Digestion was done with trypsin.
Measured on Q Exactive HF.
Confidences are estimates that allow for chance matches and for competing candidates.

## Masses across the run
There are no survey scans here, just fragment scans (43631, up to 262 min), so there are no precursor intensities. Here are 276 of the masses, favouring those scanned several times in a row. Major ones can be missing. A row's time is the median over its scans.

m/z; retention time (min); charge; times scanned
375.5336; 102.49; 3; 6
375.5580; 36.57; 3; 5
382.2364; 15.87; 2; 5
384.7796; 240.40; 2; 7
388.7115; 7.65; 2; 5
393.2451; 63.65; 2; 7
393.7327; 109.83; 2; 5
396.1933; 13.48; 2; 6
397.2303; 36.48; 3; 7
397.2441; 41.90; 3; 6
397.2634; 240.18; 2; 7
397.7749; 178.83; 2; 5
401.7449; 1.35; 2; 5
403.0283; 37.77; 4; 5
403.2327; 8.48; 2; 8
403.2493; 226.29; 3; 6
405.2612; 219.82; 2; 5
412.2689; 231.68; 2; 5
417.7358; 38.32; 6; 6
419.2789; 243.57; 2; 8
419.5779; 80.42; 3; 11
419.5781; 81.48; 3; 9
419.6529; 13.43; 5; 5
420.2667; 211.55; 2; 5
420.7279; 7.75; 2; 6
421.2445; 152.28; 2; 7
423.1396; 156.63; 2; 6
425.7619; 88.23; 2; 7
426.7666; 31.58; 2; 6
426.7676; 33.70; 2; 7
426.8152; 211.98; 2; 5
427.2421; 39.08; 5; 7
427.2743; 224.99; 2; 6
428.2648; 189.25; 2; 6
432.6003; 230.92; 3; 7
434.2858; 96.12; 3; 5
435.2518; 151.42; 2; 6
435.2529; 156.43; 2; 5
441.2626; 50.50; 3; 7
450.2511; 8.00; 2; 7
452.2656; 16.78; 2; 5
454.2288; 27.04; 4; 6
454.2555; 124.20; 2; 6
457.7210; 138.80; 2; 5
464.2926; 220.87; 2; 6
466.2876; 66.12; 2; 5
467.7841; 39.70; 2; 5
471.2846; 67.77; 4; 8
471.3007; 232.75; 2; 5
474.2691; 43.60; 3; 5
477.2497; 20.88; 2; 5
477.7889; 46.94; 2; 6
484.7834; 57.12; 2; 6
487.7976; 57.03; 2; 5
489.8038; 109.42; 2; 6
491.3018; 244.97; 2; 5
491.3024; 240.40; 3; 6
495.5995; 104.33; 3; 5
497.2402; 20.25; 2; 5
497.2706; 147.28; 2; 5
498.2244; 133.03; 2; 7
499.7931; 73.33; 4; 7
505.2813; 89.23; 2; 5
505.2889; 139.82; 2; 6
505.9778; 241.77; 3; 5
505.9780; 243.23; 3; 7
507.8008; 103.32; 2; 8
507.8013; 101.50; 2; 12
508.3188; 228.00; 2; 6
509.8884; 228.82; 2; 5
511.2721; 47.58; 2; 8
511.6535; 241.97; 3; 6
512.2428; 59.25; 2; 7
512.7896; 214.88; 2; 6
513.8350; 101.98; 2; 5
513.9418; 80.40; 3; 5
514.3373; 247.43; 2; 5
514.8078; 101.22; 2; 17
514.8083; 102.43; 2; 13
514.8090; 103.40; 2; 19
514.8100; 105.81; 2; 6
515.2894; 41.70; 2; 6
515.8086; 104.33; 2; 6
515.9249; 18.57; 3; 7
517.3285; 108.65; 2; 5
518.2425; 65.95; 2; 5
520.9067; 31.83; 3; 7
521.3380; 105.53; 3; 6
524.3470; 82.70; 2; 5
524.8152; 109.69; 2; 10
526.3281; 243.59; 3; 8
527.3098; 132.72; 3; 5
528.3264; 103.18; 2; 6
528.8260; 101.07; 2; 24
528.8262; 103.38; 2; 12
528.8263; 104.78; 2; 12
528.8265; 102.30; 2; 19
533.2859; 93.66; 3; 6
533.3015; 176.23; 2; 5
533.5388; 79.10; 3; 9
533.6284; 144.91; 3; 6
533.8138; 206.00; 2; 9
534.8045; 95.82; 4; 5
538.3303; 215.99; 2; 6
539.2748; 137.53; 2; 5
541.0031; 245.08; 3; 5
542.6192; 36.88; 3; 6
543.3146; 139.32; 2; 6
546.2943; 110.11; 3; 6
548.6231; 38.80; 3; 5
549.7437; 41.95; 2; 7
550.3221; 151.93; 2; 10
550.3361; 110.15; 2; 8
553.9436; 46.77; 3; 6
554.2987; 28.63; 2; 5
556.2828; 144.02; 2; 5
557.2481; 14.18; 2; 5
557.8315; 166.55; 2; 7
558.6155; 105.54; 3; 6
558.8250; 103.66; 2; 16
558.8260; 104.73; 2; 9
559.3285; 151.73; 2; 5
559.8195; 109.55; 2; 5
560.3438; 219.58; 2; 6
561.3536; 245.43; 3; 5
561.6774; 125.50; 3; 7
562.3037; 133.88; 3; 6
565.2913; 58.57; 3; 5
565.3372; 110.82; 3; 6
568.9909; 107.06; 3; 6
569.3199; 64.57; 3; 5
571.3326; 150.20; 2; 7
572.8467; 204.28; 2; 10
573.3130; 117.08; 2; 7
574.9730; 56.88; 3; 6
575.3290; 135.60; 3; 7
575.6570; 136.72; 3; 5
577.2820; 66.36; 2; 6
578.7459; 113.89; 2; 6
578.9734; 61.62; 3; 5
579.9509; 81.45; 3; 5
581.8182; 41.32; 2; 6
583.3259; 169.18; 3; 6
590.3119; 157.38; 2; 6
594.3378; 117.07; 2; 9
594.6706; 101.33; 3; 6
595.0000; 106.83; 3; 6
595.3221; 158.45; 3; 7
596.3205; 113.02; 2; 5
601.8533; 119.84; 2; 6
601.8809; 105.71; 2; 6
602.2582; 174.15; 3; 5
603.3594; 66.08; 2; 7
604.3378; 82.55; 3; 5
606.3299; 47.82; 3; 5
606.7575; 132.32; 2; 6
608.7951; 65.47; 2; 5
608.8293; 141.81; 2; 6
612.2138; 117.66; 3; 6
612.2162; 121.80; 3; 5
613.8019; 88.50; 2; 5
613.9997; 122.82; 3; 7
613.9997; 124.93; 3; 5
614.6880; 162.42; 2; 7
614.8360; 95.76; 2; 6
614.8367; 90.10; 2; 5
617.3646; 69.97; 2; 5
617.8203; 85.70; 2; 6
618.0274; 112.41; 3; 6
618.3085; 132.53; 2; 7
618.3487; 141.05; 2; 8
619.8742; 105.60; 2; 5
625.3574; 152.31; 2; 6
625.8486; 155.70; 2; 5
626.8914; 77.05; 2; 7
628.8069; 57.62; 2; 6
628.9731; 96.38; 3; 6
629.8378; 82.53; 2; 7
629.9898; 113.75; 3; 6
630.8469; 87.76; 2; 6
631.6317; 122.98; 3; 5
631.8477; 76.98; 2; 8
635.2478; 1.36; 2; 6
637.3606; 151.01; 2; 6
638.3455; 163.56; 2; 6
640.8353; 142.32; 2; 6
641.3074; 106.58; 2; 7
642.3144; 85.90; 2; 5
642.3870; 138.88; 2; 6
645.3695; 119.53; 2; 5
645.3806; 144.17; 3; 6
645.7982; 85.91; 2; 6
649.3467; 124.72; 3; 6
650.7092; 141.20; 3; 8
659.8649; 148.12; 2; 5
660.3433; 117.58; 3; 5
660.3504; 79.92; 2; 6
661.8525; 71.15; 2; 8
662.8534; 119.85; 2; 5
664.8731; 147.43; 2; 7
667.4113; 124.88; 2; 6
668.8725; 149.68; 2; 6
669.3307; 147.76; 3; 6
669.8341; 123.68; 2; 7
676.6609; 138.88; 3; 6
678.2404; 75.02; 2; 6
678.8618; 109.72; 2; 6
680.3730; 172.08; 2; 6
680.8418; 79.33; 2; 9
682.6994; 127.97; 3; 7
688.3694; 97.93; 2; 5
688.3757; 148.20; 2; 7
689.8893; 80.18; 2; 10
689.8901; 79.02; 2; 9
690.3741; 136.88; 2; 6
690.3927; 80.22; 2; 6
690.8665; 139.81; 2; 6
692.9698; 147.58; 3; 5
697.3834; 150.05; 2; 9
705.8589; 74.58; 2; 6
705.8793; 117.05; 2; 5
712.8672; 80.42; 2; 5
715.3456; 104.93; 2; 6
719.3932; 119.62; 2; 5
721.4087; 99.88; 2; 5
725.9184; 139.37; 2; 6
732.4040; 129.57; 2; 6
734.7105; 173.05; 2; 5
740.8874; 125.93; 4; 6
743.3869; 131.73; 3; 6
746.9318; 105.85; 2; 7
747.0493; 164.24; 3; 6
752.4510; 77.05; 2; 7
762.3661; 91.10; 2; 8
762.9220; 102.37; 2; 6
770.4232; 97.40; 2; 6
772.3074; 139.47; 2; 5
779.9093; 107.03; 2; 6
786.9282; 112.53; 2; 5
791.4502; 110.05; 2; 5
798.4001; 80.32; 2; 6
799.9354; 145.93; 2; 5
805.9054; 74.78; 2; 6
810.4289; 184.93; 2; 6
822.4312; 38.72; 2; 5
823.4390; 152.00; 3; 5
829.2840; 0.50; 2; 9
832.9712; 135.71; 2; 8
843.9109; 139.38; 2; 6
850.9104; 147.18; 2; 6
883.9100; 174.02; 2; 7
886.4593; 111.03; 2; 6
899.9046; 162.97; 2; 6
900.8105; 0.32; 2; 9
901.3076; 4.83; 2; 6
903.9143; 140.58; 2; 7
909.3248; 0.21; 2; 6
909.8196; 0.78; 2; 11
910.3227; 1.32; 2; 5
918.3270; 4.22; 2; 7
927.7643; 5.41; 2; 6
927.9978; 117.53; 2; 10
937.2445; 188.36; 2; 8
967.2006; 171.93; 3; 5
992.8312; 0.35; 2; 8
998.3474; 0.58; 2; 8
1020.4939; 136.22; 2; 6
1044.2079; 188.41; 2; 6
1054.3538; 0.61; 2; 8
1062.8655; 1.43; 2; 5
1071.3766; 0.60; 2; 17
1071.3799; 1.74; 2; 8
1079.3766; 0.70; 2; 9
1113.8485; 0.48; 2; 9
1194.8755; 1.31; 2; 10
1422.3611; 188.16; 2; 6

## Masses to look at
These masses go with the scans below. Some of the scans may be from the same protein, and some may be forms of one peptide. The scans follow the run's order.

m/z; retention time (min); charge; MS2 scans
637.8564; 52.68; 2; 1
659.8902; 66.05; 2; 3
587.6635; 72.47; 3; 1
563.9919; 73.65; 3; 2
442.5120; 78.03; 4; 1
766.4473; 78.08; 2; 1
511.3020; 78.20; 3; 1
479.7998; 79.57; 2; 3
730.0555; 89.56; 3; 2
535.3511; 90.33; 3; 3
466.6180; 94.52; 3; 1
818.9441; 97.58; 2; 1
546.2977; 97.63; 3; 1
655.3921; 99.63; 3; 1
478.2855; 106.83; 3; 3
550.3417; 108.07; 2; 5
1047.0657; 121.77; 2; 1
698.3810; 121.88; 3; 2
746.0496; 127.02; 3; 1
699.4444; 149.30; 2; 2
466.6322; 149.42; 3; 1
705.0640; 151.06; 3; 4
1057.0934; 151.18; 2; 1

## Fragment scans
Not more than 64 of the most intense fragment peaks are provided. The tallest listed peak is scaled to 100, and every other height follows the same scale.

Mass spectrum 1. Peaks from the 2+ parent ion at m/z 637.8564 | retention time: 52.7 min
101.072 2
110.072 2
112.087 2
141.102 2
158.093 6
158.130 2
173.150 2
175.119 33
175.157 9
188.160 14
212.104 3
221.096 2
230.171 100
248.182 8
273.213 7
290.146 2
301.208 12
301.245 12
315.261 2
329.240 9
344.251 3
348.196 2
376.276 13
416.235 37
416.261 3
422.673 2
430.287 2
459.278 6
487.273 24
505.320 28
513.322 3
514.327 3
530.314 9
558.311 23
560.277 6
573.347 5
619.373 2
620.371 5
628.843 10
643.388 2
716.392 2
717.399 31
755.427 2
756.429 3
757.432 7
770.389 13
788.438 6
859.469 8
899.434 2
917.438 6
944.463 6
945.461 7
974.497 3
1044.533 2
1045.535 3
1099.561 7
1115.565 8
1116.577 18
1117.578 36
Putative peptide: [+229.1629]-ADAAPDEK[+229.1629] (99%)
Peak assignments: 230.171 whole tag, 273.213 a1, 301.208 b1, 376.276 y1, 416.235 b2, 459.278 a3, 487.273 b3, 505.320 y2, 530.314 a4, 558.311 b4, 628.843 parent-H2O^2+, 717.399 y4, 770.389 b6, 788.438 y5, 859.469 y6, 899.434 b7, 974.497 y7

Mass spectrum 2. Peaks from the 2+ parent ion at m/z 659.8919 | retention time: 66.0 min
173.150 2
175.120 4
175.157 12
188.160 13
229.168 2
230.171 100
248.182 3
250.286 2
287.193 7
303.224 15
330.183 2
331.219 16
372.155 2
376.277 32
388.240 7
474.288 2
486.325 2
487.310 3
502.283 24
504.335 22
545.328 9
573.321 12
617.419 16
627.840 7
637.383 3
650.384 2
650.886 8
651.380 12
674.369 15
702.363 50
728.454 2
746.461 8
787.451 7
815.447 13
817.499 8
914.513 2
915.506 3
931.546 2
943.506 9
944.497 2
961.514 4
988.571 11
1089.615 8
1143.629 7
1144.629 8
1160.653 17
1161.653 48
Putative peptide: [+229.1629]-TGNAEIQK[+229.1629] (99%)
Peak assignments: 230.171 whole tag, 303.224 a1, 331.219 b1, 372.155 int GNAE, 376.277 y1, 388.240 b2, 474.288 a3, 486.325 y2-H2O, 487.310 y2-NH3, 502.283 b3, 504.335 y2, 545.328 a4, 573.321 b4, 617.419 y3, 650.886 parent-H2O^2+, 651.380 parent-NH3^2+, 674.369 a5, 702.363 b5, 728.454 y4-H2O, 746.461 y4, 787.451 a6, 815.447 b6, 817.499 y5, 914.513 y6-NH3, 915.506 a7, 931.546 y6, 943.506 b7, 988.571 y7

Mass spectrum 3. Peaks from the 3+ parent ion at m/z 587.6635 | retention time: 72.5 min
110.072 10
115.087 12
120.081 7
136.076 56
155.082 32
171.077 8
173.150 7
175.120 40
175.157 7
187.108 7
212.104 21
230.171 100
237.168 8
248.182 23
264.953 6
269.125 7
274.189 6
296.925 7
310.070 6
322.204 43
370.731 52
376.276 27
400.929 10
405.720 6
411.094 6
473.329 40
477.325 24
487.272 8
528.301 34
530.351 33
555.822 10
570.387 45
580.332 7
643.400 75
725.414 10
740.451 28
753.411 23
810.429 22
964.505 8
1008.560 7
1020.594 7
Putative peptide: [+229.1629]-GPSGPQGPGGPP[+15.9949]GPK[+229.1629] (90%)
Peak assignments: 155.082 int GP, 171.077 int P[+15.9949]G, 212.104 int GPG, 230.171 whole tag, 237.168 y2^2+, 269.125 int GPGG, 322.204 y4^2+, 370.731 y5^2+, 376.276 y1, 473.329 y2, 528.301 b4, 530.351 y3, 643.400 y4, 725.414 a6, 740.451 y5, 753.411 b6, 810.429 b7, 964.505 b9, 1008.560 y9

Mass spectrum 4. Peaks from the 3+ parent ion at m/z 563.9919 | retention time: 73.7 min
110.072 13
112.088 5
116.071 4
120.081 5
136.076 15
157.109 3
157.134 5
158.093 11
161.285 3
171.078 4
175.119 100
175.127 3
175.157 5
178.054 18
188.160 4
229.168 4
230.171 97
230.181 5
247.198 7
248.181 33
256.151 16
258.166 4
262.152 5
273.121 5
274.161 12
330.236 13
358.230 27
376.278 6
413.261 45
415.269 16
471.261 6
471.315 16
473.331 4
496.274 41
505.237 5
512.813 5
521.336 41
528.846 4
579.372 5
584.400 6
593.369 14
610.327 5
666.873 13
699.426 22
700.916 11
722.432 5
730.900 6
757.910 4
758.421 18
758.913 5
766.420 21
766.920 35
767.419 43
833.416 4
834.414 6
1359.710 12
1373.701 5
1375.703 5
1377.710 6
Putative peptide: [+229.1629]-QLIDK[+229.1629]ETNDR (99%)
Peak assignments: 112.088 imm R-NH3, 157.109 y1-H2O, 158.093 y1-NH3, 175.119 y1, 230.171 whole tag, 273.121 y2-NH3, 330.236 a1, 358.230 b1, 471.315 b2, 496.274 y6^2+, 505.237 y4, 528.846 b5^2+, 584.400 b3, 593.369 b6^2+, 610.327 y8^2+, 666.873 y9^2+, 699.426 b4, 700.916 b8^2+, 758.421 b9^2+

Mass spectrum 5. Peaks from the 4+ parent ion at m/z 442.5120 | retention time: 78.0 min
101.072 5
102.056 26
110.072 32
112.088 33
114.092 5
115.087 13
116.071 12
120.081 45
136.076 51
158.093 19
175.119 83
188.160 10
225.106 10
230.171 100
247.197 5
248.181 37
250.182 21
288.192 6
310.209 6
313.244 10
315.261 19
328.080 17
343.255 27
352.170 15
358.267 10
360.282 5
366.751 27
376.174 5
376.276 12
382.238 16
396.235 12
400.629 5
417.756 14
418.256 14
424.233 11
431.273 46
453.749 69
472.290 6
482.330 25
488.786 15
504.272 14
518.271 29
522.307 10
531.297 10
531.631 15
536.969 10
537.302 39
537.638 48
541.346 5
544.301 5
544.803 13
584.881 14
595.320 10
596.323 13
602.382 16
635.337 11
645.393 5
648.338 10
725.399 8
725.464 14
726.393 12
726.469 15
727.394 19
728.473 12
Putative peptide: [+229.1629]-IRYEDEISK[+229.1629]R (99%)
Peak assignments: 102.056 imm E, 112.088 imm R-NH3, 136.076 imm Y, 158.093 y1-NH3, 175.119 y1, 230.171 whole tag, 250.182 b2^2+, 310.209 y3^2+, 315.261 a1, 343.255 b1, 366.751 y4^2+, 396.235 b4^2+, 431.273 y5^2+, 453.749 b5^2+, 482.330 b2-NH3, 488.786 y6^2+, 518.271 b6^2+, 544.301 y7-H2O^2+, 602.382 y3-NH3, 645.393 b3-NH3

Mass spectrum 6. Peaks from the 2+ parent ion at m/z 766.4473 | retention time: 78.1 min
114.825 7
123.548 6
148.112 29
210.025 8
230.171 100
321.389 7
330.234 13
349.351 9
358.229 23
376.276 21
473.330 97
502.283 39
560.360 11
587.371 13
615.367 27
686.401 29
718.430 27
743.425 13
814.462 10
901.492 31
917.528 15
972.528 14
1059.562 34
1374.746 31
Putative peptide: [+229.1629]-GAGSIAGASASPK[+229.1629] (99%)
Peak assignments: 230.171 whole tag, 330.234 a2, 358.229 b2, 376.276 y1, 473.330 y2, 502.283 b4, 560.360 y3, 587.371 a5, 615.367 b5, 686.401 b6, 718.430 y5, 743.425 b7, 814.462 b8, 901.492 b9, 917.528 y8, 972.528 b10, 1059.562 b11

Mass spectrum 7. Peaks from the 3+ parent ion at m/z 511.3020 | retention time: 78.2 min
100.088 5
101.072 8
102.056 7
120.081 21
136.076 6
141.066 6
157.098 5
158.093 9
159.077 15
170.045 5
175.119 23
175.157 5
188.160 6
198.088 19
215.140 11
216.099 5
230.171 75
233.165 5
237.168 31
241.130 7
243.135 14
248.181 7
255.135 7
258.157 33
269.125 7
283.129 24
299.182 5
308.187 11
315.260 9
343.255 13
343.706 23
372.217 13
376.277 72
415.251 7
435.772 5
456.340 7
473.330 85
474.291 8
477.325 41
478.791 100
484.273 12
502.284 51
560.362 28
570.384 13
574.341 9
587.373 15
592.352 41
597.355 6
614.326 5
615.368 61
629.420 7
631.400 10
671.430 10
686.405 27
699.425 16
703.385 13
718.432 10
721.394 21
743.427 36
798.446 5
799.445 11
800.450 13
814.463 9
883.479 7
Same neutral mass as scan 6, in a different charge state and at about the same time. The peaks in common include scan 6's b5, b6, b7, b8, y1, y2, y3 and y5.
Putative peptide: [+229.1629]-GAGSIAGASASPK[+229.1629] (99%)
Peak assignments: 198.088 int AGS-H2O, 216.099 int AGS, 230.171 whole tag, 237.168 y2^2+, 376.277 y1, 415.251 b3, 473.330 y2, 474.291 a4, 484.273 b4-H2O, 502.284 b4, 560.362 y3, 587.373 a5, 597.355 b5-H2O, 615.368 b5, 631.400 y4, 686.405 b6, 718.432 y5, 743.427 b7, 814.463 b8, 883.479 b9-H2O

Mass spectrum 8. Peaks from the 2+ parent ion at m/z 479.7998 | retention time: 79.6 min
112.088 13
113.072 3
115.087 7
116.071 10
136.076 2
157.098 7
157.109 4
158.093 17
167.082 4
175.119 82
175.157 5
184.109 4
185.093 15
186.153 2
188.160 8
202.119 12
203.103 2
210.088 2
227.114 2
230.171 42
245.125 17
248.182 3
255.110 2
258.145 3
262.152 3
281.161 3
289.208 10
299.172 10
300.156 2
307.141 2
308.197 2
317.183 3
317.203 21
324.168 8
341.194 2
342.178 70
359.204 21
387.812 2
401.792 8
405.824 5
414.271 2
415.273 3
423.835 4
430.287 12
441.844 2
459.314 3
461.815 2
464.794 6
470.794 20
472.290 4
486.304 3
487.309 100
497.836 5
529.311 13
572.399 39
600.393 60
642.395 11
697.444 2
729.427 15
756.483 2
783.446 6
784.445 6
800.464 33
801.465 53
Putative peptide: [+229.1629]-SLGIPSR (99%)
Peak assignments: 112.088 imm R-NH3, 157.098 int PS-CO, 157.109 y1-H2O, 158.093 y1-NH3, 167.082 int PS-H2O, 175.119 y1, 185.093 int PS, 230.171 whole tag, 245.125 y2-NH3, 262.152 y2, 289.208 a1, 317.203 b1, 341.194 y3-H2O, 342.178 y3-NH3, 359.204 y3, 430.287 b2, 459.314 a3, 470.794 parent-H2O^2+, 472.290 y4, 487.309 b3, 529.311 y5, 572.399 a4, 600.393 b4, 642.395 y6, 697.444 b5

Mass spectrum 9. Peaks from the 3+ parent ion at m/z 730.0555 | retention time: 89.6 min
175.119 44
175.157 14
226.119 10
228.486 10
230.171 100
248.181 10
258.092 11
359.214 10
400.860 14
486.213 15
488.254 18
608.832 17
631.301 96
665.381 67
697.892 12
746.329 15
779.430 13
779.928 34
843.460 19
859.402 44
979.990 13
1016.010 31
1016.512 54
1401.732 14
Putative peptide: [+229.1629]-EEAQGDK[+229.1629]IIDGAPC[+57.0215]AR (99%)
Peak assignments: 175.119 y1, 226.119 int GAP, 230.171 whole tag, 258.092 int PC[+57.0215], 359.214 b1, 486.213 y4-NH3, 488.254 b2, 608.832 b7^2+, 631.301 y6, 665.381 b8^2+, 746.329 y7, 779.430 b10^2+, 843.460 b12^2+, 859.402 b6

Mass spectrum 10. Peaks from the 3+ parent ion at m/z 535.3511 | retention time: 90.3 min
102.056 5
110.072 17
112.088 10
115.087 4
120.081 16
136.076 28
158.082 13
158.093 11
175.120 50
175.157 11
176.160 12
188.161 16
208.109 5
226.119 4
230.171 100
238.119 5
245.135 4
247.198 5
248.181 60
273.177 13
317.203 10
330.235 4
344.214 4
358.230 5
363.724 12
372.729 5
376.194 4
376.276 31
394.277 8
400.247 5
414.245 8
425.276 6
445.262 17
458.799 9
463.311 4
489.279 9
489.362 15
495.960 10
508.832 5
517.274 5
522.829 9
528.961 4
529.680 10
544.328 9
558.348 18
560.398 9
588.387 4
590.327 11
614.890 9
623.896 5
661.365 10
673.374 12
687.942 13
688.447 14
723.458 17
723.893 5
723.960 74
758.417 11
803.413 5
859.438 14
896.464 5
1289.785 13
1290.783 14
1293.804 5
Putative peptide: [+229.1629]-SLK[+229.1629]EQAIK[+229.1629] (99%)
Peak assignments: 102.056 imm E, 230.171 whole tag, 317.203 b1, 376.276 y1, 394.277 b3^2+, 400.247 y5-H2O^2+, 458.799 b4^2+, 489.362 y2, 522.829 b5^2+, 529.680 parent-NH3^3+, 558.348 b6^2+, 560.398 y3, 614.890 b7^2+

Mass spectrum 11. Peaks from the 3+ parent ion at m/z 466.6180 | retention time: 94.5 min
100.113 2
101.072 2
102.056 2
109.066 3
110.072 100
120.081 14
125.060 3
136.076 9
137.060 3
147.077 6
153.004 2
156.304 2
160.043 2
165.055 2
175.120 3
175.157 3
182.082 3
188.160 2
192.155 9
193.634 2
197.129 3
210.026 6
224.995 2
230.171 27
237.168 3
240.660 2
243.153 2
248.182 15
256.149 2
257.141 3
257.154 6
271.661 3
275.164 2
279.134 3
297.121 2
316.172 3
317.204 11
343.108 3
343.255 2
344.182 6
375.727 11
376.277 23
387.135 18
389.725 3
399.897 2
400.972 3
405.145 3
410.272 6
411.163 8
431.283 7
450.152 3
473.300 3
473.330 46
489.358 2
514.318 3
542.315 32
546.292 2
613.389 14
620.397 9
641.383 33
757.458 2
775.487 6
Putative peptide: [+229.1629]-SPQVHFPK[+229.1629] (99%)
Peak assignments: 101.072 imm Q, 110.072 imm H, 120.081 imm F, 230.171 whole tag, 237.168 y2^2+, 317.204 b1, 376.277 y1, 389.725 b5^2+, 473.330 y2, 514.318 a3, 542.315 b3, 613.389 a4, 620.397 y3, 641.383 b4, 757.458 y4

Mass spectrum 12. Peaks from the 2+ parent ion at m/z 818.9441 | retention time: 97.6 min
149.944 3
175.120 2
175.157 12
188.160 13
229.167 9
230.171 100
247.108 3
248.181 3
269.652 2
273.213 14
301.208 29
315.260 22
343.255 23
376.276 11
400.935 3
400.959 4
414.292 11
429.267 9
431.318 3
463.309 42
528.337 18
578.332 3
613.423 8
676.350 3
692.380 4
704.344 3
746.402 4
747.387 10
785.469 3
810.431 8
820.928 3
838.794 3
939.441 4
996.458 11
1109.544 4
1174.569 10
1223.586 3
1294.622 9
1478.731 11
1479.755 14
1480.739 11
Putative peptide: [+229.1629]-IANLGSC[+57.0215]NDSK[+229.1629] (99%)
Peak assignments: 230.171 whole tag, 315.260 a1, 343.255 b1, 376.276 y1, 414.292 b2, 463.309 y2, 528.337 b3, 578.332 y3, 692.380 y4, 785.469 b6, 810.431 parent-NH3^2+, 939.441 y6, 996.458 y7, 1109.544 y8, 1174.569 b9, 1223.586 y9, 1294.622 y10

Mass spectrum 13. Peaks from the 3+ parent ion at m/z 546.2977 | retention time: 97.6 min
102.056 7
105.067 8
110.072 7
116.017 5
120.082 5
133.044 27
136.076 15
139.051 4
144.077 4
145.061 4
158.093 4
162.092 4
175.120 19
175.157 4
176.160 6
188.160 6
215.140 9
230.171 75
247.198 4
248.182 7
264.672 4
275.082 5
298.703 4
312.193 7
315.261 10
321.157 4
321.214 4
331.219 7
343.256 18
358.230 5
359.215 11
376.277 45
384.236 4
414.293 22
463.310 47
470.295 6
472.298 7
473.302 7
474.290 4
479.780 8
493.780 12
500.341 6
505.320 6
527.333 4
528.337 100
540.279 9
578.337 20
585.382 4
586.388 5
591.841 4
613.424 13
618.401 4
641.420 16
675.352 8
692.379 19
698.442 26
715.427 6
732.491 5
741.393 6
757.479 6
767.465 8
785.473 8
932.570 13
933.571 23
The same neutral mass as scan 12, in a different charge state and at about the same time. The peaks in common include that scan's b1, b2, b3, b6, y1, y2, y3 and y4.
Putative peptide: [+229.1629]-IANLGSC[+57.0215]NDSK[+229.1629] (99%)
Peak assignments: 133.044 imm C(cam), 145.061 int GS, 230.171 whole tag, 275.082 int C[+57.0215]N, 315.261 a1, 343.256 b1, 376.277 y1, 414.293 b2, 463.310 y2, 500.341 a3, 528.337 b3, 578.337 y3, 613.424 a4, 641.420 b4, 675.352 y4-NH3, 692.379 y4, 698.442 b5, 757.479 a6, 767.465 b6-H2O, 785.473 b6

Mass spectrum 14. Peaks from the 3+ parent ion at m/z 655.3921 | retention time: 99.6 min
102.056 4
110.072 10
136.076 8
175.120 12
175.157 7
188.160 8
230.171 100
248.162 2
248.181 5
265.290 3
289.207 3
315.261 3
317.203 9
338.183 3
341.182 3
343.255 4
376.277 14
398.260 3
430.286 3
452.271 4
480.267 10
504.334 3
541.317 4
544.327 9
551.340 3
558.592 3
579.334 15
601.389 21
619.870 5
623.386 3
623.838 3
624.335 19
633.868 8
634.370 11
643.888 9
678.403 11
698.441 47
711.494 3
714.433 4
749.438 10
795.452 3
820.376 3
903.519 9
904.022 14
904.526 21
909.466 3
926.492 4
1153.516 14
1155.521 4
Putative peptide: [+229.1629]-SYVVAC[+57.0215]K[+229.1629]PPQK[+229.1629] (99%)
Peak assignments: 136.076 imm Y, 230.171 whole tag, 289.207 a1, 317.203 b1, 376.277 y1, 452.271 a2, 480.267 b2, 504.334 y2, 551.340 a3, 579.334 b3, 601.389 y3, 633.868 b7^2+, 634.370 b7^2+ iso1, 643.888 y7^2+, 678.403 b4, 698.441 y4, 749.438 b5, 909.466 b6

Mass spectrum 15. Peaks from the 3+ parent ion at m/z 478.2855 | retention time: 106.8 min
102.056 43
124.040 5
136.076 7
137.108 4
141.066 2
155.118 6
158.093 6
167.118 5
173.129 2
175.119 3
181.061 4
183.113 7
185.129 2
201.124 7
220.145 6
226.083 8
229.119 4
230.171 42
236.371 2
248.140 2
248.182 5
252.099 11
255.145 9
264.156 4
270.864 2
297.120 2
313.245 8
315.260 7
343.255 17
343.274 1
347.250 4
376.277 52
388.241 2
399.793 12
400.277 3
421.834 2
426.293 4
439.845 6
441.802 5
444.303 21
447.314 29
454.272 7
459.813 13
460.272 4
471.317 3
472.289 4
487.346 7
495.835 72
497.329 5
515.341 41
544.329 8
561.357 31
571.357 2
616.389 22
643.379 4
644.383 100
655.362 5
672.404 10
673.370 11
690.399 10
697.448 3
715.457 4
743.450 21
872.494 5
Putative peptide: [+229.1629]-LTAEVENAK[+229.1629] (99%)
Peak assignments: 102.056 imm E, 201.124 int EV-CO, 229.119 int EV, 230.171 whole tag, 315.260 a1, 343.255 b1, 376.277 y1, 426.293 b2-H2O, 444.303 b2, 447.314 y2, 487.346 a3, 497.329 b3-H2O, 515.341 b3, 544.329 y3-NH3, 561.357 y3, 616.389 a4, 644.383 b4, 673.370 y4-NH3, 690.399 y4, 715.457 a5, 743.450 b5, 872.494 b6

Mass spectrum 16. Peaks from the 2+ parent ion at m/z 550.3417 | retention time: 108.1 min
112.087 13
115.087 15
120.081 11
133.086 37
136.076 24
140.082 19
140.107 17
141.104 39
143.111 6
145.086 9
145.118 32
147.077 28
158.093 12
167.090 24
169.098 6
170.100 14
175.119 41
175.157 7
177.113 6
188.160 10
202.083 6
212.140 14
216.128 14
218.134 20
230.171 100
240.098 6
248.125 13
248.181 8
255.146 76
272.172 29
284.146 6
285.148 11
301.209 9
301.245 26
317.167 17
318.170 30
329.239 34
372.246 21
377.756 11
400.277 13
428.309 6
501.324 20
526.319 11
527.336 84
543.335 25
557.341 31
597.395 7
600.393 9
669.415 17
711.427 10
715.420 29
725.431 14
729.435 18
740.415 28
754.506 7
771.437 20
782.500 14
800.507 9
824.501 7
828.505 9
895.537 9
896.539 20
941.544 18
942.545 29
Putative peptide: [+229.1629]-VVDVSVPR (99%)
Peak assignments: 112.087 imm R-NH3, 158.093 y1-NH3, 175.119 y1, 230.171 whole tag, 255.146 y2-NH3, 272.172 y2, 301.245 a1, 329.239 b1, 428.309 b2, 543.335 b3, 557.341 y5, 711.427 b5-H2O, 729.435 b5, 771.437 y7, 800.507 a6, 828.505 b6

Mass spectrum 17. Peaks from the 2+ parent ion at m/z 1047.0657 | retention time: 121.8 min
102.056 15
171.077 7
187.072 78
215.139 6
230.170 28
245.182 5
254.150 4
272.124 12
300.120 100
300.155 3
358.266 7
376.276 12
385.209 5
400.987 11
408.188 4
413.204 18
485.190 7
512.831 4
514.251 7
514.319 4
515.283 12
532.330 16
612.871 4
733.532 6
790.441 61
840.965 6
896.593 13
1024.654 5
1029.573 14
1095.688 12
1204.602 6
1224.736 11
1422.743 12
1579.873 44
Putative peptide: [+42.0106]-AGELTPEEEAQYK[+229.1629]K[+229.1629] (99%)
Peak assignments: 102.056 imm E, 171.077 b2, 187.072 int GE, 215.139 int LT, 230.170 whole tag, 272.124 a3, 300.120 b3, 300.155 int GEL, 358.266 y1-H2O, 376.276 y1, 385.209 a4, 413.204 b4, 485.190 int PEEE, 514.251 b5, 733.532 y2, 790.441 y9^2+, 840.965 y10^2+, 896.593 y3, 1024.654 y4, 1095.688 y5, 1224.736 y6, 1579.873 y9

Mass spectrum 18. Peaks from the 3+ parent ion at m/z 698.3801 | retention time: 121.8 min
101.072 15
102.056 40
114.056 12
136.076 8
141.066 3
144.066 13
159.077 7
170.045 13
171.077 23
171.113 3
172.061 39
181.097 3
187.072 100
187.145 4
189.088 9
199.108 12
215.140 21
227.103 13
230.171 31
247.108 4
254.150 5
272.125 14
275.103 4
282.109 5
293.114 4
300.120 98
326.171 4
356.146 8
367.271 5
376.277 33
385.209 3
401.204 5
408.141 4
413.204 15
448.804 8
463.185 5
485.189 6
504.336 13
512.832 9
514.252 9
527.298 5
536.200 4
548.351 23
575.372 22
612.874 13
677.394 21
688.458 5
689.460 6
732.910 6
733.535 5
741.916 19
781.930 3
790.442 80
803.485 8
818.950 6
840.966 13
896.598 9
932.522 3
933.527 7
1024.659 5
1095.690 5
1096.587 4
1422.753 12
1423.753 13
Same neutral mass as scan 17, in a different charge state and at about the same time. Shared peaks include scan 17's b5, y1, y2, y3, y4, y5, y9^2+ and y10^2+.
Putative peptide: [+42.0106]-AGELTPEEEAQYK[+229.1629]K[+229.1629] (99%)
Peak assignments: 101.072 imm Q, 102.056 imm E, 114.056 b1, 136.076 imm Y, 159.077 int GE-CO, 171.077 b2, 171.113 int TP-CO, 181.097 int TP-H2O, 187.072 int GE, 187.145 int LT-CO, 199.108 int TP, 215.140 int LT, 227.103 int PE, 230.171 whole tag, 272.125 a3, 282.109 b3-H2O, 300.120 b3, 356.146 int PEE, 367.271 y2^2+, 376.277 y1, 385.209 a4, 401.204 int GELT, 413.204 b4, 448.804 y3^2+, 485.189 int PEEE, 512.832 y4^2+, 514.252 b5, 548.351 y5^2+, 612.874 y6^2+, 677.394 y7^2+, 732.910 y8-H2O^2+, 733.535 y2, 741.916 y8^2+, 781.930 y9-NH3^2+, 790.442 y9^2+, 840.966 y10^2+, 896.598 y3, 1024.659 y4, 1095.690 y5

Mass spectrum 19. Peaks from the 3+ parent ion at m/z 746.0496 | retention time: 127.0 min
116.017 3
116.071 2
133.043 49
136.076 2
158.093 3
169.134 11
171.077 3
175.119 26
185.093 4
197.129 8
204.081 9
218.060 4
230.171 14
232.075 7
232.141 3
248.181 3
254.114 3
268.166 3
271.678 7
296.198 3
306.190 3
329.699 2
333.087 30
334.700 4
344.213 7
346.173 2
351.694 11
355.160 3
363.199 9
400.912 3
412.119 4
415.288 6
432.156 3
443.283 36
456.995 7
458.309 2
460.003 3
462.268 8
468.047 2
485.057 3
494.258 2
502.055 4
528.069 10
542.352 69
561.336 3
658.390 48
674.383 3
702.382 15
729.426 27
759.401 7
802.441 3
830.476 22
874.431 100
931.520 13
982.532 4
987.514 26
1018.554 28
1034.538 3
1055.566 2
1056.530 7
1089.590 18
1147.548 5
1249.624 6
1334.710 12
Putative peptide: [+229.1629]-GGVVC[+57.0215]GDLC[+57.0215]ASTTAPVVSTR (99%)
Peak assignments: 133.043 imm C(cam), 158.093 y1-NH3, 169.134 int PV-CO, 175.119 y1, 197.129 int PV, 204.081 int C[+57.0215]A-CO, 218.060 int C[+57.0215]G, 230.171 whole tag, 232.075 int C[+57.0215]A, 268.166 int APV, 296.198 int PVV, 329.699 y6^2+, 333.087 int C[+57.0215]GD, 344.213 b2, 346.173 y3-NH3, 363.199 y3, 415.288 a3, 432.156 int VC[+57.0215]GD, 443.283 b3, 462.268 y4, 542.352 b4, 561.336 y5, 658.390 y6, 674.383 a5, 702.382 b5, 729.426 y7, 759.401 b6, 830.476 y8, 874.431 b7, 931.520 y9, 987.514 b8, 1018.554 y10, 1089.590 y11, 1147.548 b9, 1249.624 y12

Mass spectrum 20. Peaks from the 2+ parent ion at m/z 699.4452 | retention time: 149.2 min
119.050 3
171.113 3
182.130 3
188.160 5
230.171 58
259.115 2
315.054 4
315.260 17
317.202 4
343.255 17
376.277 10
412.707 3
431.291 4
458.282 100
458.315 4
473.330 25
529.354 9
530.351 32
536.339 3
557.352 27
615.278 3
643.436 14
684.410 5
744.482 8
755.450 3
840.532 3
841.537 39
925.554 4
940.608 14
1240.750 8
Putative peptide: [+229.1629]-IDVPTLGPK[+229.1629] (99%)
Peak assignments: 171.113 int LG, 230.171 whole tag, 315.260 a1, 343.255 b1, 376.277 y1, 458.282 b2, 473.330 y2, 529.354 a3, 530.351 y3, 557.352 b3, 643.436 y4, 744.482 y5, 755.450 b5, 841.537 y6, 925.554 b7, 940.608 y7

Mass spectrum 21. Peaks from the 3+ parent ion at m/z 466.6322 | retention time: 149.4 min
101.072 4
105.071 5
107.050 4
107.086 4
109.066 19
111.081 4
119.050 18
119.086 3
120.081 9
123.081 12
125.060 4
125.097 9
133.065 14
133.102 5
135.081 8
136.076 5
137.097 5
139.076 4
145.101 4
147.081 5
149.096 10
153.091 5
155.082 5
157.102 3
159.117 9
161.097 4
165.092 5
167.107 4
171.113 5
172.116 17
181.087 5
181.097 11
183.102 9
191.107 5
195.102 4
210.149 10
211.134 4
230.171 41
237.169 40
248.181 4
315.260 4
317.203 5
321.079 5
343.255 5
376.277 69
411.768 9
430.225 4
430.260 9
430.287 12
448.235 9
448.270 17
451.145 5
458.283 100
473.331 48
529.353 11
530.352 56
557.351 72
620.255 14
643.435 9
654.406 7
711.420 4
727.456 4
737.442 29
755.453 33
The same neutral mass as scan 20, in a different charge state and at about the same time. Recurring here: that scan's b1, b2, b3, b5, y1, y2, y3 and y4.
Putative peptide: [+229.1629]-IDVPTLGPK[+229.1629] (99%)
Peak assignments: 155.082 int GP, 171.113 int LG, 230.171 whole tag, 237.169 y2^2+, 315.260 a1, 343.255 b1, 376.277 y1, 430.287 a2, 458.283 b2, 473.331 y2, 529.353 a3, 530.352 y3, 557.351 b3, 643.435 y4, 654.406 b4, 727.456 y5-NH3, 737.442 b5-H2O, 755.453 b5

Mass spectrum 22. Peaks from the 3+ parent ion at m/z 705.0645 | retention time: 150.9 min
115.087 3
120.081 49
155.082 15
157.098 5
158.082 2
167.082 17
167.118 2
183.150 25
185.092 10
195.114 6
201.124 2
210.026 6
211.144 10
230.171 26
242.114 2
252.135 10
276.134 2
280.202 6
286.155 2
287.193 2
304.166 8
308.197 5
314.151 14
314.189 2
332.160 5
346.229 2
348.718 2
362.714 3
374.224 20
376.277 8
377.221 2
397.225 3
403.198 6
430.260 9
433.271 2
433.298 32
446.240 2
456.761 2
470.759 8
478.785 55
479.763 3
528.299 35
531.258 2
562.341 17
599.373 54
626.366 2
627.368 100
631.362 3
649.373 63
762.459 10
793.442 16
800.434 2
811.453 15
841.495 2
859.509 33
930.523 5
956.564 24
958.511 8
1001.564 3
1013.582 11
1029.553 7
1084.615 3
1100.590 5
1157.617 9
Putative peptide: [+229.1629]-GSPGVPSFAAGPPISEGK[+229.1629] (99%)
Peak assignments: 120.081 imm F, 155.082 int PG, 157.098 int GV, 167.082 int SP-H2O, 167.118 int PP-CO, 183.150 int PI-CO, 185.092 int SP, 195.114 int PP, 201.124 int IS, 211.144 int PI, 230.171 whole tag, 242.114 int SPG, 252.135 int GPP, 287.193 b1, 308.197 int PPI, 314.151 int PSF-H2O, 332.160 int PSF, 346.229 a2, 374.224 b2, 376.277 y1, 403.198 int PSFA, 430.260 y6^2+, 433.298 y2, 478.785 y7^2+, 528.299 b4, 531.258 int PSFAAG, 562.341 y3, 599.373 a5, 627.368 b5, 631.362 y4-H2O, 649.373 y4, 762.459 y5, 793.442 y14^2+, 811.453 b7, 841.495 y6-H2O, 859.509 y6, 956.564 y7, 1001.564 a9, 1013.582 y8, 1029.553 b9, 1084.615 y9, 1100.590 b10, 1157.617 b11

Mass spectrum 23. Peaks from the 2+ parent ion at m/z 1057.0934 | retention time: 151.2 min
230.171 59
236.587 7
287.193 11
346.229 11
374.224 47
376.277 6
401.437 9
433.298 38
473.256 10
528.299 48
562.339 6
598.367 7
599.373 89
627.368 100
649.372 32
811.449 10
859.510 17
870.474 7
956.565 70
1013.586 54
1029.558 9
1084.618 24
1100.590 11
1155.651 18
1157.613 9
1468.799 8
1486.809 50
The same neutral mass as scan 22, at another charge and at about the same time. Shared peaks include scan 22's y1, y2, y3, y4, y6, y7, y8 and y9.
Putative peptide: [+229.1629]-GSPGVPSFAAGPPISEGK[+229.1629] (99%)
Peak assignments: 230.171 whole tag, 287.193 b1, 346.229 a2, 374.224 b2, 376.277 y1, 433.298 y2, 528.299 b4, 562.339 y3, 599.373 a5, 627.368 b5, 649.372 y4, 811.449 b7, 859.510 y6, 870.474 y16^2+, 956.565 y7, 1013.586 y8, 1029.558 b9, 1084.618 y9, 1100.590 b10, 1155.651 y10, 1157.613 b11, 1468.799 y13-H2O, 1486.809 y13

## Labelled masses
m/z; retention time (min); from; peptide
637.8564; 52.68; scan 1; [+229.1629]-ADAAPDEK[+229.1629]
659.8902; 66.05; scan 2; [+229.1629]-TGNAEIQK[+229.1629]
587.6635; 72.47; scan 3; [+229.1629]-GPSGPQGPGGPP[+15.9949]GPK[+229.1629]
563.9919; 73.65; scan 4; [+229.1629]-QLIDK[+229.1629]ETNDR
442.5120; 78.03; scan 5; [+229.1629]-IRYEDEISK[+229.1629]R
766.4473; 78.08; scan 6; [+229.1629]-GAGSIAGASASPK[+229.1629]
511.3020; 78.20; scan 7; [+229.1629]-GAGSIAGASASPK[+229.1629]
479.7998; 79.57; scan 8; [+229.1629]-SLGIPSR
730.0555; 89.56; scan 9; [+229.1629]-EEAQGDK[+229.1629]IIDGAPC[+57.0215]AR
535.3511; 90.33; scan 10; [+229.1629]-SLK[+229.1629]EQAIK[+229.1629]
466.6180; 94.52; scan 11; [+229.1629]-SPQVHFPK[+229.1629]
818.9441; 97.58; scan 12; [+229.1629]-IANLGSC[+57.0215]NDSK[+229.1629]
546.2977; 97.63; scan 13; [+229.1629]-IANLGSC[+57.0215]NDSK[+229.1629]
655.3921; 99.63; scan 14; [+229.1629]-SYVVAC[+57.0215]K[+229.1629]PPQK[+229.1629]
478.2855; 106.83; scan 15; [+229.1629]-LTAEVENAK[+229.1629]
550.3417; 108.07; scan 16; [+229.1629]-VVDVSVPR
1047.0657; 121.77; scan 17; [+42.0106]-AGELTPEEEAQYK[+229.1629]K[+229.1629]
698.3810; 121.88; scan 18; [+42.0106]-AGELTPEEEAQYK[+229.1629]K[+229.1629]
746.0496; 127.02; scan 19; [+229.1629]-GGVVC[+57.0215]GDLC[+57.0215]ASTTAPVVSTR
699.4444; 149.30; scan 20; [+229.1629]-IDVPTLGPK[+229.1629]
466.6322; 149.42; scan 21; [+229.1629]-IDVPTLGPK[+229.1629]
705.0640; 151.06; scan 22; [+229.1629]-GSPGVPSFAAGPPISEGK[+229.1629]
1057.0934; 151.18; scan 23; [+229.1629]-GSPGVPSFAAGPPISEGK[+229.1629]